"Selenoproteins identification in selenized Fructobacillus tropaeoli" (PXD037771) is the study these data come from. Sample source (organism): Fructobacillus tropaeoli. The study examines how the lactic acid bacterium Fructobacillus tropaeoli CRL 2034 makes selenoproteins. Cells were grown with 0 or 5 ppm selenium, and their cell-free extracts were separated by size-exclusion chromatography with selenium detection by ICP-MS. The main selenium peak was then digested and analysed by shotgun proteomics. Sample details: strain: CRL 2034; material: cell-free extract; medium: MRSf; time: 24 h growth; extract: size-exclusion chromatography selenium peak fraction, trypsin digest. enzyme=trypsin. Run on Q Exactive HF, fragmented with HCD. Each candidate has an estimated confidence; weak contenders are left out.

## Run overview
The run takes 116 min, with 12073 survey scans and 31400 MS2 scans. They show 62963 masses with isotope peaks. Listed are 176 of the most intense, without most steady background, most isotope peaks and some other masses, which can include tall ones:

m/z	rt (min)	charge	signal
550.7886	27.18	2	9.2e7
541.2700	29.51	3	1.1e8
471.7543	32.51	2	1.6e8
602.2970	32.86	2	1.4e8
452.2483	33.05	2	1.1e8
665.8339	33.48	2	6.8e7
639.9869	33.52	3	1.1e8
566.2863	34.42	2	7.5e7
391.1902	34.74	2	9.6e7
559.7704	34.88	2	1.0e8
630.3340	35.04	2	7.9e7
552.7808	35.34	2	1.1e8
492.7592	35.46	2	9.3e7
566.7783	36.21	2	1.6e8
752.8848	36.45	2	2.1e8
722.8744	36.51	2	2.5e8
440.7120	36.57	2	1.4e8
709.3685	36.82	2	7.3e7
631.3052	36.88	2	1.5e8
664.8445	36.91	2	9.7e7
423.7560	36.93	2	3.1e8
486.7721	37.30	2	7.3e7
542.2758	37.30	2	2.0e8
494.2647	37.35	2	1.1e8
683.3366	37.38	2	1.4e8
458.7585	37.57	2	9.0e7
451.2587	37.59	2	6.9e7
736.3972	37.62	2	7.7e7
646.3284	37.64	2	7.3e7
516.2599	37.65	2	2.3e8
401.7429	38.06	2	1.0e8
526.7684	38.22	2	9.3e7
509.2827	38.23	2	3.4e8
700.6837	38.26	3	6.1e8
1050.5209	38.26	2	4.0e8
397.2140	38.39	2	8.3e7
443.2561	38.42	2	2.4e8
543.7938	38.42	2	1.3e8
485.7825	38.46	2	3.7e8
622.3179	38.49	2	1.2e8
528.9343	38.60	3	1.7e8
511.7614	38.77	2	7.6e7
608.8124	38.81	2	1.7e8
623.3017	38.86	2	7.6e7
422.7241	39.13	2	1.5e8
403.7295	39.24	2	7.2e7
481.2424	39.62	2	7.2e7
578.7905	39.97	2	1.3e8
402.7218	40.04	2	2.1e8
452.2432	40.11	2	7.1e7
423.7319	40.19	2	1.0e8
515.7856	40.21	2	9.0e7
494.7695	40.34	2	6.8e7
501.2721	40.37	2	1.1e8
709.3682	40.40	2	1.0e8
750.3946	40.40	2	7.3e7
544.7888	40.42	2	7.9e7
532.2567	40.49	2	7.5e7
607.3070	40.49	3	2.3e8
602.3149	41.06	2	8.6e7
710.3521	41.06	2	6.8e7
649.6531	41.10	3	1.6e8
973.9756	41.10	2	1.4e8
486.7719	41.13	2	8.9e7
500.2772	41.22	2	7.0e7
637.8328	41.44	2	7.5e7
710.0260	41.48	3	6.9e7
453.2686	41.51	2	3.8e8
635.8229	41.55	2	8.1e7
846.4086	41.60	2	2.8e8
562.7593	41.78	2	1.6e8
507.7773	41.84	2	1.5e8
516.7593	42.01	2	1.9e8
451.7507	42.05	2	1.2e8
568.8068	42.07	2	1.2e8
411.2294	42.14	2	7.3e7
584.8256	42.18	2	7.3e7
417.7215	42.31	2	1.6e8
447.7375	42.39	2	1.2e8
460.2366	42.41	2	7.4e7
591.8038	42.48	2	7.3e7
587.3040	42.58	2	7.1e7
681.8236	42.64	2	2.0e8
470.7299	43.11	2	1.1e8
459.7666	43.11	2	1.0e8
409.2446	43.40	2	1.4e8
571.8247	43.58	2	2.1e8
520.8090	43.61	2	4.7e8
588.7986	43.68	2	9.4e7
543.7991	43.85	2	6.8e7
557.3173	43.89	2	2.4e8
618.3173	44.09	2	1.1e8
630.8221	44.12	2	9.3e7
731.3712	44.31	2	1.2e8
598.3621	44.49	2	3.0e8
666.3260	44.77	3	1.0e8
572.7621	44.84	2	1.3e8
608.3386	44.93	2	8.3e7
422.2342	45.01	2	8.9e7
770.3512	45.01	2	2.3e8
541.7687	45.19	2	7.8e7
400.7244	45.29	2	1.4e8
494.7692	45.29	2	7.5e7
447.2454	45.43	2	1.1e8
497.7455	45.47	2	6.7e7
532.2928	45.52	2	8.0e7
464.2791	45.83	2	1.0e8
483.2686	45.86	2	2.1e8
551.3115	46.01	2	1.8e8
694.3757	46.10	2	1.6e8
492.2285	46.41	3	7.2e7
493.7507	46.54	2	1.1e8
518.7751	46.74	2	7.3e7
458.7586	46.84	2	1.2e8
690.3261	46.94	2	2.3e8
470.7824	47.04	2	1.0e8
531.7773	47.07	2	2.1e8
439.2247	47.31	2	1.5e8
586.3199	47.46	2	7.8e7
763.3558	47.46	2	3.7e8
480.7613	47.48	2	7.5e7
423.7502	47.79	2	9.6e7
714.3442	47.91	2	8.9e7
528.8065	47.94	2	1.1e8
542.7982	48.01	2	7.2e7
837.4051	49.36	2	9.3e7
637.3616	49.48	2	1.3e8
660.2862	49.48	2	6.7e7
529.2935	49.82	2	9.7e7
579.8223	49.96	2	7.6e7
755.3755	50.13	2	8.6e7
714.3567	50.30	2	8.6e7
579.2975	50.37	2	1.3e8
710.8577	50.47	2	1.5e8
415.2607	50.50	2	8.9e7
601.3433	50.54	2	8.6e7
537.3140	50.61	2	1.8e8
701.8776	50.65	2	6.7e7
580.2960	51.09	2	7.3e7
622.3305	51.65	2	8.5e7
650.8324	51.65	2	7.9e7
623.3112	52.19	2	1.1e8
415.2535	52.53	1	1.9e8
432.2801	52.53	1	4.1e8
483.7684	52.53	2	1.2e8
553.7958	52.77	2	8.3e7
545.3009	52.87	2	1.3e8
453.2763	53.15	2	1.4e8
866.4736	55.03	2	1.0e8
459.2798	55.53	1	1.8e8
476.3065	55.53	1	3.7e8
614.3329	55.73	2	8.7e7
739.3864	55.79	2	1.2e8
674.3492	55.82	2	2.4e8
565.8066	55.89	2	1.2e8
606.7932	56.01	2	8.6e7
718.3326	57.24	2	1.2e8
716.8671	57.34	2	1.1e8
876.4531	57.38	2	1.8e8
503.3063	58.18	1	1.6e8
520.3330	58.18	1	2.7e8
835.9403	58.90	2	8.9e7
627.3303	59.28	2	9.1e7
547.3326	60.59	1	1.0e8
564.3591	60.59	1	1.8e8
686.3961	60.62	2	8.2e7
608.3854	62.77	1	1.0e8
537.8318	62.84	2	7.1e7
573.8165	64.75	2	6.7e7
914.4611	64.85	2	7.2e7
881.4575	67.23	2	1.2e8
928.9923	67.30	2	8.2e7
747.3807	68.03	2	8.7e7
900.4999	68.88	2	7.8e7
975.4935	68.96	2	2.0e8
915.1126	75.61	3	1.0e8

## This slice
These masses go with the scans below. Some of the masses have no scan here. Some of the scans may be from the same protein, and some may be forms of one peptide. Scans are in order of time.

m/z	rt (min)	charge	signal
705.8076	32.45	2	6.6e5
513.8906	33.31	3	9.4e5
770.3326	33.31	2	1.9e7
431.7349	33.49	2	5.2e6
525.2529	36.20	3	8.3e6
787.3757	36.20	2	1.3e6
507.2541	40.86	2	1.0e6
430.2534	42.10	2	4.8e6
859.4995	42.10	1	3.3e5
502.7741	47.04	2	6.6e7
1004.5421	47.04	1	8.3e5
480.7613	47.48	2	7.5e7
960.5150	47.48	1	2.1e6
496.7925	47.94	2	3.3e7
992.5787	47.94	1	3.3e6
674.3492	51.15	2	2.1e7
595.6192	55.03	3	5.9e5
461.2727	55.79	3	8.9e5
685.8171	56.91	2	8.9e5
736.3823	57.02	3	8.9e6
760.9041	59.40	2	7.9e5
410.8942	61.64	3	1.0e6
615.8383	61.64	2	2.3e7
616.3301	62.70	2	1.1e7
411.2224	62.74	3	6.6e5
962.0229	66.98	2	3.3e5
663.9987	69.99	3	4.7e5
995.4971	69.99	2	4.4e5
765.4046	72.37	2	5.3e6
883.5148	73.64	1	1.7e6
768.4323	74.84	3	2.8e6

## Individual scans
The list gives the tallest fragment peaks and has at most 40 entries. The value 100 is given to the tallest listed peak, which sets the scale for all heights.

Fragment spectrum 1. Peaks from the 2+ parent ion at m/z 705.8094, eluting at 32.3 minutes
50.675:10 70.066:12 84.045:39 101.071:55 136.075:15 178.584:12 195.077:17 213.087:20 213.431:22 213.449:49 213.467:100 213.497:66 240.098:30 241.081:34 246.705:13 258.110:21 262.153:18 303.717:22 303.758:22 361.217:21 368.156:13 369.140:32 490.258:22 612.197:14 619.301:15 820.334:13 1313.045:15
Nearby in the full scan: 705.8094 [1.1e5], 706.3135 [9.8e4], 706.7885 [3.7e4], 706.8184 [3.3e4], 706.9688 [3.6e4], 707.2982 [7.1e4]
Top candidate: QEQENYEEVSR (confident)
Source protein: DUF3042 family protein (FTRO_0013780, A0A3F3GXB4)
Fragment ions: 262.153 -> y2; 361.217 -> y3; 490.258 -> y4; 619.301 -> y5; 258.110 -> b2; 240.098 -> b2-H2O; 241.081 -> b2-NH3; 368.156 -> b3-H2O; 369.140 -> b3-NH3; 101.071 -> a1; 84.045 -> Imm-E-H2O; 136.075 -> Imm-Y

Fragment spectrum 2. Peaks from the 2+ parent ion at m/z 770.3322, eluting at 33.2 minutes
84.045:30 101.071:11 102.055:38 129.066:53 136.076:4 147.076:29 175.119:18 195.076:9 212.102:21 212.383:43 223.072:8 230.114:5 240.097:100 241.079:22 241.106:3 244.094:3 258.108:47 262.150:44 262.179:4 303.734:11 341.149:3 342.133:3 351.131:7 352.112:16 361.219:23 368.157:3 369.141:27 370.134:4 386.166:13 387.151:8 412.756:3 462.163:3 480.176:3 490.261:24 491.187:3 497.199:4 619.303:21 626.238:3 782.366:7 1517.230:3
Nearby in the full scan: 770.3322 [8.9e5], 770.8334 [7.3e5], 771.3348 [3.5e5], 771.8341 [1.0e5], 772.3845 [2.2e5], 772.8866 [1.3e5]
Compared with scan 1, this peptide measures about 129.05 Da heavier. Shared peaks include that scan's y2, y3, y4 and y5. Shifted by that mass: that scan's b2 to 387.151 (b3 here).
Top candidate: EQEQENYEEVSR (confident)
Source protein: DUF3042 family protein (FTRO_0013780, A0A3F3GXB4)
Fragment ions: 175.119 -> y1; 262.150 -> y2; 361.219 -> y3; 490.261 -> y4; 619.303 -> y5; 782.366 -> y6; 258.108 -> b2; 387.151 -> b3; 240.097 -> b2-H2O; 241.079 -> b2-NH3; 369.141 -> b3-H2O; 497.199 -> b4-H2O; 626.238 -> b5-H2O; 102.055 -> a1; 230.114 -> a2; 244.094 -> int(EN); 368.157 -> int(QEQ-H2O); 386.166 -> int(QEQ); 84.045 -> Imm-E-H2O; 101.071 -> Imm-Q; 136.076 -> Imm-Y

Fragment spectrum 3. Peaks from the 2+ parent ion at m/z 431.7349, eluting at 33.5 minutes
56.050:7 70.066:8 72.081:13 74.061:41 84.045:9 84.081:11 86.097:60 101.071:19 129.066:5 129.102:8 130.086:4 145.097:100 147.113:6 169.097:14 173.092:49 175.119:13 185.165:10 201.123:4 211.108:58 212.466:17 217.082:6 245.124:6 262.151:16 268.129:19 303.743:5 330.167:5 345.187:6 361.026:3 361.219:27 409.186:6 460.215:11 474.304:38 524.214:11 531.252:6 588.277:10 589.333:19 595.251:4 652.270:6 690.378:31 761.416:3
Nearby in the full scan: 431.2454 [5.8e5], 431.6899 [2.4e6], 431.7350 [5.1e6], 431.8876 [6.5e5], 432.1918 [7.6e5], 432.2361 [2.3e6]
Top candidate: TAQAESKK (tentative)
Source protein: RCK domain (TrkA) (R53137_KAKDMLNK_00689, A0ABM9MT82), if the peptide is right
Fragment ions: 147.113 -> y1; 690.378 -> y6; 761.416 -> y7; 173.092 -> b2; 129.102 -> y1-H2O; 130.086 -> y1-NH3; 74.061 -> a1; 145.097 -> a2; 84.045 -> Imm-E-H2O; 84.081 -> Imm-K-NH3; 101.071 -> Imm-Q

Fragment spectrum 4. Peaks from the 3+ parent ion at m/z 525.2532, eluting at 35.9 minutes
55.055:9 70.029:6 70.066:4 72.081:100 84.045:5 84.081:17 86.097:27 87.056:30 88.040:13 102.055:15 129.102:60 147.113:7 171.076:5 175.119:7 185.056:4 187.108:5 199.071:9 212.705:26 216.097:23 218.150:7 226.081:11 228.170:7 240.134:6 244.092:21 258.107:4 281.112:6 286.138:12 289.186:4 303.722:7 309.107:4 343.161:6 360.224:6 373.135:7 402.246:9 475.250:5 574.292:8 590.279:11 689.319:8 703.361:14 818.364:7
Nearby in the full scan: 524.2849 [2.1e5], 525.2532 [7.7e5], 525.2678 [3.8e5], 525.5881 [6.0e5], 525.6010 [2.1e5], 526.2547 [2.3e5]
Top candidate: NEVADVKEDGDNIR (confident)
Source protein: Large ribosomal subunit protein bL17 (rplQ, A0A3F3H1Z6)
Fragment ions: 175.119 -> y1; 402.246 -> y3; 574.292 -> y5; 689.319 -> y6; 818.364 -> y7; 244.092 -> b2; 343.161 -> b3; 226.081 -> b2-H2O; 87.056 -> a1; 216.097 -> a2; 228.170 -> int(VK); 286.138 -> int(VAD); 72.081 -> Imm-V; 84.045 -> Imm-E-H2O; 84.081 -> Imm-K-NH3; 86.097 -> Imm-L/I; 88.040 -> Imm-D; 102.055 -> Imm-E

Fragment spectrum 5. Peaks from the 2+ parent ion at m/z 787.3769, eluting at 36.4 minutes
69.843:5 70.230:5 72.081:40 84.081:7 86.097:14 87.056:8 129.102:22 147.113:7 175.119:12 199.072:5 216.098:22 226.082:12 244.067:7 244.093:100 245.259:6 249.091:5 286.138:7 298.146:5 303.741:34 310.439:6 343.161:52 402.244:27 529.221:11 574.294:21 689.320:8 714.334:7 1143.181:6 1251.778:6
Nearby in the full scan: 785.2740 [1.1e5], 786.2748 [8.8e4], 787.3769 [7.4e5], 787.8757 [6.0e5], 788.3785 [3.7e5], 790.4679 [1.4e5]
Same neutral mass as scan 4, at another charge and at about the same time. Recurring here: that scan's b2, b3, y1, y3, y5 and y6.
Top candidate: NEVADVKEDGDNIR (confident)
Source protein: Large ribosomal subunit protein bL17 (rplQ, A0A3F3H1Z6)
Fragment ions: 175.119 -> y1; 402.244 -> y3; 574.294 -> y5; 689.320 -> y6; 244.093 -> b2; 343.161 -> b3; 529.221 -> b5; 226.082 -> b2-H2O; 87.056 -> a1; 216.098 -> a2; 286.138 -> int(VAD); 72.081 -> Imm-V; 84.081 -> Imm-K-NH3; 86.097 -> Imm-L/I

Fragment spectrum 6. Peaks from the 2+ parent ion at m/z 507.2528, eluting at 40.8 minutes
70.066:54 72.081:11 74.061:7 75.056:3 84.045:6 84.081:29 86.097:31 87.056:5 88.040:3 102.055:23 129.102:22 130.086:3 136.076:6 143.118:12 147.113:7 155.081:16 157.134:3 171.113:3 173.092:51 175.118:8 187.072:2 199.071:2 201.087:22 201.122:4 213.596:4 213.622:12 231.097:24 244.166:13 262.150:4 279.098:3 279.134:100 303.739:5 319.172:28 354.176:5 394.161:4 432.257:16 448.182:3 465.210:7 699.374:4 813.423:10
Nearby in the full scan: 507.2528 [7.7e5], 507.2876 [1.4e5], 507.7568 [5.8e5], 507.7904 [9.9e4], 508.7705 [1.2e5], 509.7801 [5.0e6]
Top candidate: not identified

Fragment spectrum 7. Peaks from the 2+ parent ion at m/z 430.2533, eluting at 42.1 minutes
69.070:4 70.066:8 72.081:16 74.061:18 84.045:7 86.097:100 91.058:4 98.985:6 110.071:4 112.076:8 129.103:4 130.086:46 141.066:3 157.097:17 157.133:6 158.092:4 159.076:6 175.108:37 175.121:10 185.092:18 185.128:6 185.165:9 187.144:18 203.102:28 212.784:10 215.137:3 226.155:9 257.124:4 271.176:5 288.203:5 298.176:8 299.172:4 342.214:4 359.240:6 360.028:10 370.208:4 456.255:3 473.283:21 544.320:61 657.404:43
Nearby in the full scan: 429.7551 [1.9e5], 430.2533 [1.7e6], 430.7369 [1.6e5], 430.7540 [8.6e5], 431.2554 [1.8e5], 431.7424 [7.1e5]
Top candidate: TTIANALR (confident)
Source protein: Chromosome segregation DNA-binding protein (FTRO_0120090, A0A3F3HI76)
Fragment ions: 175.121 -> y1; 288.203 -> y2; 359.240 -> y3; 473.283 -> y4; 544.320 -> y5; 657.404 -> y6; 203.102 -> b2; 158.092 -> y1-NH3; 271.176 -> y2-NH3; 342.214 -> y3-NH3; 456.255 -> y4-NH3; 185.092 -> b2-H2O; 298.176 -> b3-H2O; 74.061 -> a1; 175.108 -> a2; 157.133 -> int(IA-CO); 185.128 -> int(IA); 187.144 -> int(TI-CO); 215.137 -> int(TI); 257.124 -> int(ANA); 299.172 -> int(IAN); 370.208 -> int(IANA); 86.097 -> Imm-L/I

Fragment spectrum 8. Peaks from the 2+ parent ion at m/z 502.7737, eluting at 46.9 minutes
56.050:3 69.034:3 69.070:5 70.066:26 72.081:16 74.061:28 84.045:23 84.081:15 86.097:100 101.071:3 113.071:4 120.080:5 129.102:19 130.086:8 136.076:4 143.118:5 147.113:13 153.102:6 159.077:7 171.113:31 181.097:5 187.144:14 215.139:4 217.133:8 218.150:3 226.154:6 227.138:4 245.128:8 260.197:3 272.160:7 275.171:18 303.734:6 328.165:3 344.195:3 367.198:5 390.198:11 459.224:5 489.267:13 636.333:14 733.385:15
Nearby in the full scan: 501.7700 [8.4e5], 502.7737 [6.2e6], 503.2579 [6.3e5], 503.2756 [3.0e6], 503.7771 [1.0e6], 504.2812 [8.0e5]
Top candidate: IGTPFVDGAK (confident)
Source protein: Large ribosomal subunit protein bL21 (rplU, A0ABN9YST9)
Fragment ions: 147.113 -> y1; 218.150 -> y2; 275.171 -> y3; 390.198 -> y4; 489.267 -> y5; 636.333 -> y6; 733.385 -> y7; 367.198 -> y7(2+); 171.113 -> b2; 272.160 -> b3; 129.102 -> y1-H2O; 130.086 -> y1-NH3; 153.102 -> b2-H2O; 143.118 -> a2; 159.077 -> int(GT); 217.133 -> int(PF-CO); 245.128 -> int(PF); 344.195 -> int(PFV); 459.224 -> int(PFVD); 70.066 -> Imm-P; 72.081 -> Imm-V; 74.061 -> Imm-T; 84.081 -> Imm-K-NH3; 86.097 -> Imm-L/I; 120.080 -> Imm-F

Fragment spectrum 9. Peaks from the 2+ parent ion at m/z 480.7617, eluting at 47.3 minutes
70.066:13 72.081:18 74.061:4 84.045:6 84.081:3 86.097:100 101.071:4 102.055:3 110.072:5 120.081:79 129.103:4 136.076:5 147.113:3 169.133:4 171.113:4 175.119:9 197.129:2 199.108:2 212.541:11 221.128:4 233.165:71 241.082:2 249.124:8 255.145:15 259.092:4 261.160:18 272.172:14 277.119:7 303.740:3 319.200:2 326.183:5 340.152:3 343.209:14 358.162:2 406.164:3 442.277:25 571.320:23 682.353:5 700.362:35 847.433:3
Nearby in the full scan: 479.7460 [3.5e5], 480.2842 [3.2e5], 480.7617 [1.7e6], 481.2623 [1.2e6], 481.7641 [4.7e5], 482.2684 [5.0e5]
Top candidate: LFEEVAPR (confident)
Source protein: Large ribosomal subunit protein bL17 (rplQ, A0A3F3H1Z6)
Fragment ions: 175.119 -> y1; 272.172 -> y2; 343.209 -> y3; 442.277 -> y4; 571.320 -> y5; 700.362 -> y6; 847.433 -> y7; 261.160 -> b2; 255.145 -> y2-NH3; 326.183 -> y3-NH3; 682.353 -> y6-H2O; 233.165 -> a2; 171.113 -> int(VA); 241.082 -> int(EE-H2O); 249.124 -> int(FE-CO); 259.092 -> int(EE); 277.119 -> int(FE); 340.152 -> int(EEV-H2O); 358.162 -> int(EEV); 406.164 -> int(FEE); 70.066 -> Imm-P; 72.081 -> Imm-V; 84.045 -> Imm-E-H2O; 86.097 -> Imm-L/I; 102.055 -> Imm-E; 120.081 -> Imm-F

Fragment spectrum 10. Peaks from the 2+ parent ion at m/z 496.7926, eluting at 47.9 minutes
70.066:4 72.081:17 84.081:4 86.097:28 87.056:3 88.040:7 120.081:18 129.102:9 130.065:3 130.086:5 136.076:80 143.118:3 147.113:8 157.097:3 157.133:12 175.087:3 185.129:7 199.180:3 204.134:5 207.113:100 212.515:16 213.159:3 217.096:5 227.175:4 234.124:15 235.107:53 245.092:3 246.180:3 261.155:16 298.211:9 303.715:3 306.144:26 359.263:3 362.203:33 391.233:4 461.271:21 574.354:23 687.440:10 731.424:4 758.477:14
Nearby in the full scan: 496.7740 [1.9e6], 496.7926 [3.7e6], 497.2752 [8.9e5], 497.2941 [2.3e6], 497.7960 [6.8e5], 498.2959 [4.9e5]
Top candidate: AYAIIVTGGK (confident)
Source protein: Large ribosomal subunit protein bL21 (rplU, A0ABN9YST9)
Fragment ions: 147.113 -> y1; 204.134 -> y2; 261.155 -> y3; 362.203 -> y4; 461.271 -> y5; 574.354 -> y6; 687.440 -> y7; 758.477 -> y8; 235.107 -> b2; 306.144 -> b3; 129.102 -> y1-H2O; 130.086 -> y1-NH3; 217.096 -> b2-H2O; 207.113 -> a2; 157.133 -> int(AI-CO); 185.129 -> int(AI); 199.180 -> int(II-CO); 213.159 -> int(IV); 227.175 -> int(II); 298.211 -> int(AII); 72.081 -> Imm-V; 84.081 -> Imm-K-NH3; 86.097 -> Imm-L/I; 136.076 -> Imm-Y

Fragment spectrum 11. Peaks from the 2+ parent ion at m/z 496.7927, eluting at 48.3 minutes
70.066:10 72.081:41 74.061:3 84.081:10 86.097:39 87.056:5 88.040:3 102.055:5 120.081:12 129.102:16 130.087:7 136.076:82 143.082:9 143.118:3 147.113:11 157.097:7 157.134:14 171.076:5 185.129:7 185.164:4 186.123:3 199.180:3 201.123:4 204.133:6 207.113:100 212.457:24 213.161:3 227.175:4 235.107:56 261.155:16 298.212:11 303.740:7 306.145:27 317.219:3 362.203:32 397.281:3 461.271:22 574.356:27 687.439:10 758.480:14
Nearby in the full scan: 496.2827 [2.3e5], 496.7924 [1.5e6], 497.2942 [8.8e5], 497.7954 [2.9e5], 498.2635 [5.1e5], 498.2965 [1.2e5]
The same precursor as scan 10 and at about the same time. Shared peaks include scan 10's y1, y2, y3, y4, y5, y6, y7 and y8.
Top candidate: AYAIIVTGGK (confident)
Source protein: Large ribosomal subunit protein bL21 (rplU, A0ABN9YST9)
Fragment ions: 147.113 -> y1; 204.133 -> y2; 261.155 -> y3; 362.203 -> y4; 461.271 -> y5; 574.356 -> y6; 687.439 -> y7; 758.480 -> y8; 235.107 -> b2; 306.145 -> b3; 129.102 -> y1-H2O; 130.087 -> y1-NH3; 186.123 -> y2-H2O; 207.113 -> a2; 157.134 -> int(AI-CO); 185.129 -> int(AI); 185.164 -> int(IV-CO); 199.180 -> int(II-CO); 201.123 -> int(VT); 213.161 -> int(IV); 227.175 -> int(II); 298.212 -> int(AII); 397.281 -> int(AIIV); 72.081 -> Imm-V; 74.061 -> Imm-T; 84.081 -> Imm-K-NH3; 86.097 -> Imm-L/I; 136.076 -> Imm-Y

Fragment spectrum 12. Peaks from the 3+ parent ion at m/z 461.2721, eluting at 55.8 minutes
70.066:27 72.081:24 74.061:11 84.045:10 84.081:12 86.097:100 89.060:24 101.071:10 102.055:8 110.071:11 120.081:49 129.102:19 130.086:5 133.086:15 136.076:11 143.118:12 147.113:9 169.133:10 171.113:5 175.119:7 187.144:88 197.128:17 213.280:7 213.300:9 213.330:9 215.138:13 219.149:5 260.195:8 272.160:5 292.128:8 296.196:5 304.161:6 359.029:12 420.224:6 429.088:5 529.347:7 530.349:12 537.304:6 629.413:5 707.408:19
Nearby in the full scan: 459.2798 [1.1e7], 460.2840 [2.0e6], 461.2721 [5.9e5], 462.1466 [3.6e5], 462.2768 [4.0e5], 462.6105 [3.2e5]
Top candidate: no reliable match

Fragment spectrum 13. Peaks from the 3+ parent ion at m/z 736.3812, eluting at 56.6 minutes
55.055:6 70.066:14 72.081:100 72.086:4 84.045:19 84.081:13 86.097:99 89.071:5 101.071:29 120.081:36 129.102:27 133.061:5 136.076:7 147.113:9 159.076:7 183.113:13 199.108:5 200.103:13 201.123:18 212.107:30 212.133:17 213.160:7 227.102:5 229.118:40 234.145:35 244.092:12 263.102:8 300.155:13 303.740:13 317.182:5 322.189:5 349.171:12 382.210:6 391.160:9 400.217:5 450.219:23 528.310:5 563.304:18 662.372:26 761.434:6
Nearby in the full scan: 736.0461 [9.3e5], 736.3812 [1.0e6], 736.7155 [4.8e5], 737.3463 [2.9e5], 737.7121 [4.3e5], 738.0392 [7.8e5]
Top candidate: LDAQEGDKVVFDQVVLTDSK selected as M+1 (fairly confident)
Source protein: Large ribosomal subunit protein bL21 (rplU, A0ABN9YST9)
Fragment ions: 147.113 -> y1; 234.145 -> y2; 349.171 -> y3; 450.219 -> y4; 563.304 -> y5; 662.372 -> y6; 761.434 -> y7; 229.118 -> b2; 300.155 -> b3; 129.102 -> y1-H2O; 201.123 -> a2; 200.103 -> int(AQ); 213.160 -> int(VL); 244.092 -> int(DQ); 263.102 -> int(FD); 391.160 -> int(FDQ); 400.217 -> int(GDKV); 72.081 -> Imm-V; 84.045 -> Imm-E-H2O; 84.081 -> Imm-K-NH3; 86.097 -> Imm-L/I; 101.071 -> Imm-Q; 120.081 -> Imm-F

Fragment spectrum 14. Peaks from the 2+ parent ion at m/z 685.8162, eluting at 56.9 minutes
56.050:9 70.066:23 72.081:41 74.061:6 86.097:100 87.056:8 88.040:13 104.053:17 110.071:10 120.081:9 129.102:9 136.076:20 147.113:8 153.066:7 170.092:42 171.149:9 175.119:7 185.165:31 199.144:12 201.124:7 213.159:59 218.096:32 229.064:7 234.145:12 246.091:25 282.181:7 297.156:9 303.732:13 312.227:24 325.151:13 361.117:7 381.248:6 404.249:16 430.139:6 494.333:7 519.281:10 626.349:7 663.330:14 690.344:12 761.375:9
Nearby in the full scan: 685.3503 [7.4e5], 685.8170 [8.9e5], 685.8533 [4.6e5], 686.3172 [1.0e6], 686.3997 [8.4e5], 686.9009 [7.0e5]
Top candidate: NMDSLFGSN(+0.98)GISK (confident)
Source protein: Chromosome segregation DNA-binding protein (FTRO_0120090, A0A3F3HI76)
Fragment ions: 147.113 -> y1; 234.145 -> y2; 404.249 -> y4; 519.281 -> y5; 663.330 -> y7; 246.091 -> b2; 361.117 -> b3; 129.102 -> y1-H2O; 229.064 -> b2-NH3; 430.139 -> b4-H2O; 87.056 -> a1; 218.096 -> a2; 86.097 -> Imm-L/I; 88.040 -> Imm-D; 104.053 -> Imm-M; 120.081 -> Imm-F

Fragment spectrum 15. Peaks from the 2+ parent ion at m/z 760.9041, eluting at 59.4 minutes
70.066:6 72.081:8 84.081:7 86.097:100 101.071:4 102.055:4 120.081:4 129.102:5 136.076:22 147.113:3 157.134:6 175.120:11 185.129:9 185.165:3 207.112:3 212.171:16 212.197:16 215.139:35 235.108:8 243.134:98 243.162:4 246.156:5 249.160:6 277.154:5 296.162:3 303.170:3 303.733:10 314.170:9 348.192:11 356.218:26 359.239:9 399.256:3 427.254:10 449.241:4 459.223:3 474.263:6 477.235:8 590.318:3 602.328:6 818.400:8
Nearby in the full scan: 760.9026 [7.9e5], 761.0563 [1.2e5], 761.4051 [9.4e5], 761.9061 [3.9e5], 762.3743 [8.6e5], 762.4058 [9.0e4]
Top candidate: IEIAYLSEQDLAR (confident)
Source protein: Chromosome segregation DNA-binding protein (FTRO_0120090, A0A3F3HI76)
Fragment ions: 175.120 -> y1; 246.156 -> y2; 359.239 -> y3; 474.263 -> y4; 602.328 -> y5; 818.400 -> y7; 243.134 -> b2; 356.218 -> b3; 427.254 -> b4; 590.318 -> b5; 215.139 -> a2; 399.256 -> a4; 157.134 -> int(IA-CO); 185.129 -> int(IA); 207.112 -> int(AY-CO); 235.108 -> int(AY); 249.160 -> int(YL-CO); 277.154 -> int(YL); 296.162 -> int(EIA-H2O); 314.170 -> int(EIA); 348.192 -> int(IAY); 477.235 -> int(EIAY); 86.097 -> Imm-L/I; 101.071 -> Imm-Q; 102.055 -> Imm-E; 136.076 -> Imm-Y

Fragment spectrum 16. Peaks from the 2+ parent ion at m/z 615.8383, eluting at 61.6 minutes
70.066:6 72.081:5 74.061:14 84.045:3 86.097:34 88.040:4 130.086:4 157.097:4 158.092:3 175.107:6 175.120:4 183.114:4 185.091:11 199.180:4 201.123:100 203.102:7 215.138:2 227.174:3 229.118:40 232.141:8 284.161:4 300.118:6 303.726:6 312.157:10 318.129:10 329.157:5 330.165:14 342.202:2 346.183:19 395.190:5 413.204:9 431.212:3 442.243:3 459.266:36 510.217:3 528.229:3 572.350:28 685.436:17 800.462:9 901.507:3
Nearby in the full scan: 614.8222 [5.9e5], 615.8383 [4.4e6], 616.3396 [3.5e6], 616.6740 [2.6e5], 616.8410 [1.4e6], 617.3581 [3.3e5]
Top candidate: DLTTDLLINGR (confident)
Source protein: Large ribosomal subunit protein bL17 (rplQ, A0A3F3H1Z6)
Fragment ions: 175.120 -> y1; 232.141 -> y2; 346.183 -> y3; 459.266 -> y4; 572.350 -> y5; 685.436 -> y6; 800.462 -> y7; 901.507 -> y8; 229.118 -> b2; 330.165 -> b3; 431.212 -> b4; 158.092 -> y1-NH3; 329.157 -> y3-NH3; 442.243 -> y4-NH3; 312.157 -> b3-H2O; 413.204 -> b4-H2O; 528.229 -> b5-H2O; 88.040 -> a1; 201.123 -> a2; 175.107 -> int(TT-CO); 185.091 -> int(TT-H2O); 199.180 -> int(LL-CO); 203.102 -> int(TT); 215.138 -> int(LT); 227.174 -> int(LL); 300.118 -> int(TTD-H2O); 318.129 -> int(TTD); 342.202 -> int(DLL); 74.061 -> Imm-T; 86.097 -> Imm-L/I

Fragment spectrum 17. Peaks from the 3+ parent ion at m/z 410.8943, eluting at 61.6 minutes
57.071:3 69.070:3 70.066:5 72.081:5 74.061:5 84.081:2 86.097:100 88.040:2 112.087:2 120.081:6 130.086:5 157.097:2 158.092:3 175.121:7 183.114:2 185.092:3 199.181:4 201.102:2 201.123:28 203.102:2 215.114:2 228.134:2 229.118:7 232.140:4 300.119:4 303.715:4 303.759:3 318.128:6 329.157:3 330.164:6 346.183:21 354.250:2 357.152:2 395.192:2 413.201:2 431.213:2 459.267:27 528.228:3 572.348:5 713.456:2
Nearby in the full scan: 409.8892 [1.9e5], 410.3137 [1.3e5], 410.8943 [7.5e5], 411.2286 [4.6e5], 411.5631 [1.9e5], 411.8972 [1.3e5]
The same neutral mass as scan 16, in a different charge state and at about the same time. The peaks in common include that scan's b2, b3, b4, y1, y2, y3, y4 and y5.
Top candidate: DLTTDLLINGR (confident)
Source protein: Large ribosomal subunit protein bL17 (rplQ, A0A3F3H1Z6)
Fragment ions: 175.121 -> y1; 232.140 -> y2; 346.183 -> y3; 459.267 -> y4; 572.348 -> y5; 229.118 -> b2; 330.164 -> b3; 431.213 -> b4; 158.092 -> y1-NH3; 215.114 -> y2-NH3; 329.157 -> y3-NH3; 413.201 -> b4-H2O; 528.228 -> b5-H2O; 88.040 -> a1; 201.123 -> a2; 185.092 -> int(TT-H2O); 203.102 -> int(TT); 228.134 -> int(IN); 300.119 -> int(TTD-H2O); 318.128 -> int(TTD); 74.061 -> Imm-T; 86.097 -> Imm-L/I; 112.087 -> Imm-R-NH3

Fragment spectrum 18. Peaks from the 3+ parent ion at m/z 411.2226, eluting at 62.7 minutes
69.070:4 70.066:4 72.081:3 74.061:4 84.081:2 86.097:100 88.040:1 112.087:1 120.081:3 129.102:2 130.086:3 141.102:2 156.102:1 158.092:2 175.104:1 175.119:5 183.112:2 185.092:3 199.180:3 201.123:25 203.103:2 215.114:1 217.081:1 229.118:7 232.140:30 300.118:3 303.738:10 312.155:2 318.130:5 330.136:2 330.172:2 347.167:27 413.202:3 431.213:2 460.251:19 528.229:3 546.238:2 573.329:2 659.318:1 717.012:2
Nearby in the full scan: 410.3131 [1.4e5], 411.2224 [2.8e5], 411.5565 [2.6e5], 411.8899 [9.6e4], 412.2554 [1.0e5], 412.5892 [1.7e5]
Relative to scan 16, this peptide measures about 0.98 Da heavier. Shared peaks include that scan's b2, b4, y1 and y2. Shifted by that mass: that scan's y3 to 347.167, y4 to 460.251, y5 to 573.329.
Top candidate: DLTTDLLIN(+0.98)GR (confident)
Source protein: Large ribosomal subunit protein bL17 (rplQ, A0A3F3H1Z6)
Fragment ions: 175.119 -> y1; 232.140 -> y2; 347.167 -> y3; 460.251 -> y4; 573.329 -> y5; 229.118 -> b2; 431.213 -> b4; 546.238 -> b5; 659.318 -> b6; 158.092 -> y1-NH3; 215.114 -> y2-NH3; 330.136 -> y3-NH3; 312.155 -> b3-H2O; 413.202 -> b4-H2O; 528.229 -> b5-H2O; 88.040 -> a1; 201.123 -> a2; 185.092 -> int(TT-H2O); 203.103 -> int(TT); 217.081 -> int(TD); 300.118 -> int(TTD-H2O); 318.130 -> int(TTD); 74.061 -> Imm-T; 86.097 -> Imm-L/I; 112.087 -> Imm-R-NH3

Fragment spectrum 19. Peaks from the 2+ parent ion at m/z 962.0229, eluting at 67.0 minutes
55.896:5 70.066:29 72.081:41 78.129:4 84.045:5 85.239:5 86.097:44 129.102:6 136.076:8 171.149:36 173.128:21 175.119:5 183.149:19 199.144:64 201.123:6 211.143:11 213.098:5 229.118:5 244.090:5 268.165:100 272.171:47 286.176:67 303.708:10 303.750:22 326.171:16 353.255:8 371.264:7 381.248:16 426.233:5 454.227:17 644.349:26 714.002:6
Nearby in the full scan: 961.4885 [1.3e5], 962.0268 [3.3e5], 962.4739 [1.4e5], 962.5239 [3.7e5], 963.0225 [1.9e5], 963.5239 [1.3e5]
Top candidate: VVSIPLDQIEANPFQPR (fairly confident)
Source protein: Chromosome segregation DNA-binding protein (FTRO_0120090, A0A3F3HI76)
Fragment ions: 175.119 -> y1; 272.171 -> y2; 644.349 -> y5; 199.144 -> b2; 286.176 -> b3; 268.165 -> b3-H2O; 381.248 -> b4-H2O; 171.149 -> a2; 173.128 -> int(SI-CO); 183.149 -> int(IP-CO); 201.123 -> int(SI); 211.143 -> int(IP); 229.118 -> int(LD); 244.090 -> int(DQ); 326.171 -> int(PLD); 454.227 -> int(PLDQ); 70.066 -> Imm-P; 72.081 -> Imm-V; 84.045 -> Imm-E-H2O; 86.097 -> Imm-L/I

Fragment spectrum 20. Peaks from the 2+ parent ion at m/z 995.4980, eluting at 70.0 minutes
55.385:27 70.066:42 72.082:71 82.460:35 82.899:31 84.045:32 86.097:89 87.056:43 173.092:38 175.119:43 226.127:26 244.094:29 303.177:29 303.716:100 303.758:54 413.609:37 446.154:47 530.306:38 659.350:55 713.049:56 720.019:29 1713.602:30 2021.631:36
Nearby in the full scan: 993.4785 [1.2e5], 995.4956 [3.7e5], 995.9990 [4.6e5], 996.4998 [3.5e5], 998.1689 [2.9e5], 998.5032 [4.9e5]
Top candidate: ATNDDTMATLALIENLQR (fairly confident)
Source protein: Chromosome segregation DNA-binding protein (FTRO_0120090, A0A3F3HI76)
Fragment ions: 175.119 -> y1; 303.177 -> y2; 530.306 -> y4; 659.350 -> y5; 173.092 -> b2; 446.154 -> int(TNDD); 84.045 -> Imm-E-H2O; 86.097 -> Imm-L/I; 87.056 -> Imm-N

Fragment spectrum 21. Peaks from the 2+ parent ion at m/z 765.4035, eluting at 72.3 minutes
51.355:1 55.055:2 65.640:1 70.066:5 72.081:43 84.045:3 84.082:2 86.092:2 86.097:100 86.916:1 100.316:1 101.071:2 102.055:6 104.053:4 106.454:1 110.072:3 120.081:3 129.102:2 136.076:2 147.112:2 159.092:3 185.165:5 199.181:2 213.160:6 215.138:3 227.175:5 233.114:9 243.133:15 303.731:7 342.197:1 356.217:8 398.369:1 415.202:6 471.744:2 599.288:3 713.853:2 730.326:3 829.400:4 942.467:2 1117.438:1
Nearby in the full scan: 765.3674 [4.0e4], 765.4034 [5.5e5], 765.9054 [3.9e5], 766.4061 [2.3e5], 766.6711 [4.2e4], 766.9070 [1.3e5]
Top candidate: RGDAAQMVILELVD (fairly confident)
Source protein: Large ribosomal subunit protein bL17 (rplQ, A0A3F3H1Z6)
Fragment ions: 233.114 -> y2; 599.288 -> b6; 730.326 -> b7; 829.400 -> b8; 415.202 -> b8(2+); 942.467 -> b9; 471.744 -> b9(2+); 185.165 -> int(VI-CO); 199.181 -> int(IL-CO); 213.160 -> int(VI); 215.138 -> int(LE-CO); 227.175 -> int(IL); 243.133 -> int(LE); 356.217 -> int(ILE); 72.081 -> Imm-V; 84.045 -> Imm-E-H2O; 86.097 -> Imm-L/I; 101.071 -> Imm-Q; 102.055 -> Imm-E; 104.053 -> Imm-M

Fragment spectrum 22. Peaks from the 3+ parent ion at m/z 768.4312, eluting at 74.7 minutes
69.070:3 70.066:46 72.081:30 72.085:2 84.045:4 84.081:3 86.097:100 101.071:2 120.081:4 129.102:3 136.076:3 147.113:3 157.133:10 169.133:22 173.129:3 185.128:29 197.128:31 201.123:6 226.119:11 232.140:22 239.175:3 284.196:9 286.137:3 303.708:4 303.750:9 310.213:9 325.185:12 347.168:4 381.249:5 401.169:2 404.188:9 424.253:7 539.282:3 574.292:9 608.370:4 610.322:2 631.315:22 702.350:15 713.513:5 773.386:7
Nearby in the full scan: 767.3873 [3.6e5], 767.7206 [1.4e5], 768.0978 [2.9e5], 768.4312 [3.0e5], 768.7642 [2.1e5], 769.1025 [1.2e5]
Top candidate: no reliable match

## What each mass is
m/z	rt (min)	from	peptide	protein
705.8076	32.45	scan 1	QEQENYEEVSR	DUF3042 family protein (A0A3F3GXB4)
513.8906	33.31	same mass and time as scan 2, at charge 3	EQEQENYEEVSR	DUF3042 family protein (A0A3F3GXB4)
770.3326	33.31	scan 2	EQEQENYEEVSR	DUF3042 family protein (A0A3F3GXB4)
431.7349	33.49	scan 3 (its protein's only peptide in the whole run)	TAQAESKK (only a guess)	RCK domain (TrkA) (A0ABM9MT82), if the peptide is right (rests on one peptide)
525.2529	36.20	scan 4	NEVADVKEDGDNIR	rplQ
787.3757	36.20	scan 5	NEVADVKEDGDNIR	rplQ
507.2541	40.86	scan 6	unknown	-
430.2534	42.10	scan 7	TTIANALR	Chromosome segregation DNA-binding protein (A0A3F3HI76)
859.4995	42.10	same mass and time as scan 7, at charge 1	TTIANALR	Chromosome segregation DNA-binding protein (A0A3F3HI76)
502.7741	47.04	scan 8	IGTPFVDGAK	rplU
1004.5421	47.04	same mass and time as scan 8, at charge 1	IGTPFVDGAK	rplU
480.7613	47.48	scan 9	LFEEVAPR	rplQ
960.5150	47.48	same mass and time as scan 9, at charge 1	LFEEVAPR	rplQ
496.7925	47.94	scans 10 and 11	AYAIIVTGGK	rplU
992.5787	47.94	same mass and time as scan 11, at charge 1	AYAIIVTGGK	rplU
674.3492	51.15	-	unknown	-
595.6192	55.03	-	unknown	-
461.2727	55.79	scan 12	unknown	-
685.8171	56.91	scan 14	NMDSLFGSN(+0.98)GISK	Chromosome segregation DNA-binding protein (A0A3F3HI76)
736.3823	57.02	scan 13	LDAQEGDKVVFDQVVLTDSK selected as M+1	rplU
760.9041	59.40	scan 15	IEIAYLSEQDLAR	Chromosome segregation DNA-binding protein (A0A3F3HI76)
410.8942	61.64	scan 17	DLTTDLLINGR	rplQ
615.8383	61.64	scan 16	DLTTDLLINGR	rplQ
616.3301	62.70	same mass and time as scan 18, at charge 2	DLTTDLLIN(+0.98)GR	rplQ
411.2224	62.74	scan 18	DLTTDLLIN(+0.98)GR	rplQ
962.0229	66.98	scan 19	VVSIPLDQIEANPFQPR	Chromosome segregation DNA-binding protein (A0A3F3HI76)
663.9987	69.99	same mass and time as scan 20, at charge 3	ATNDDTMATLALIENLQR	Chromosome segregation DNA-binding protein (A0A3F3HI76)
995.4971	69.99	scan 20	ATNDDTMATLALIENLQR	Chromosome segregation DNA-binding protein (A0A3F3HI76)
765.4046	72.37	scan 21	RGDAAQMVILELVD	rplQ
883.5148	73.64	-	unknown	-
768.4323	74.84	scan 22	unknown	-

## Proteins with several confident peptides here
- Scans 1 and 2: 2 peptides of DUF3042 family protein (FTRO_0013780, A0A3F3GXB4). These scans cover residues 36-47 of its 61 residues.
- Scans 4, 5, 9, 16, 17, 18 and 21: 4 peptides of Large ribosomal subunit protein bL17 (rplQ, A0A3F3H1Z6). These scans cover residues 19-29, 68-81, 89-96 and 114-127 of its 127 residues.
- Scans 7, 14, 15, 19 and 20: 5 peptides of Chromosome segregation DNA-binding protein (FTRO_0120090, A0A3F3HI76). These scans cover residues 11-23, 42-58, 117-134, 169-176 and 277-289 of its 299 residues.
- Scans 8, 10, 11 and 13: 3 peptides of Large ribosomal subunit protein bL21 (rplU, A0ABN9YST9). These scans cover residues 2-11 and 26-55 of its 99 residues.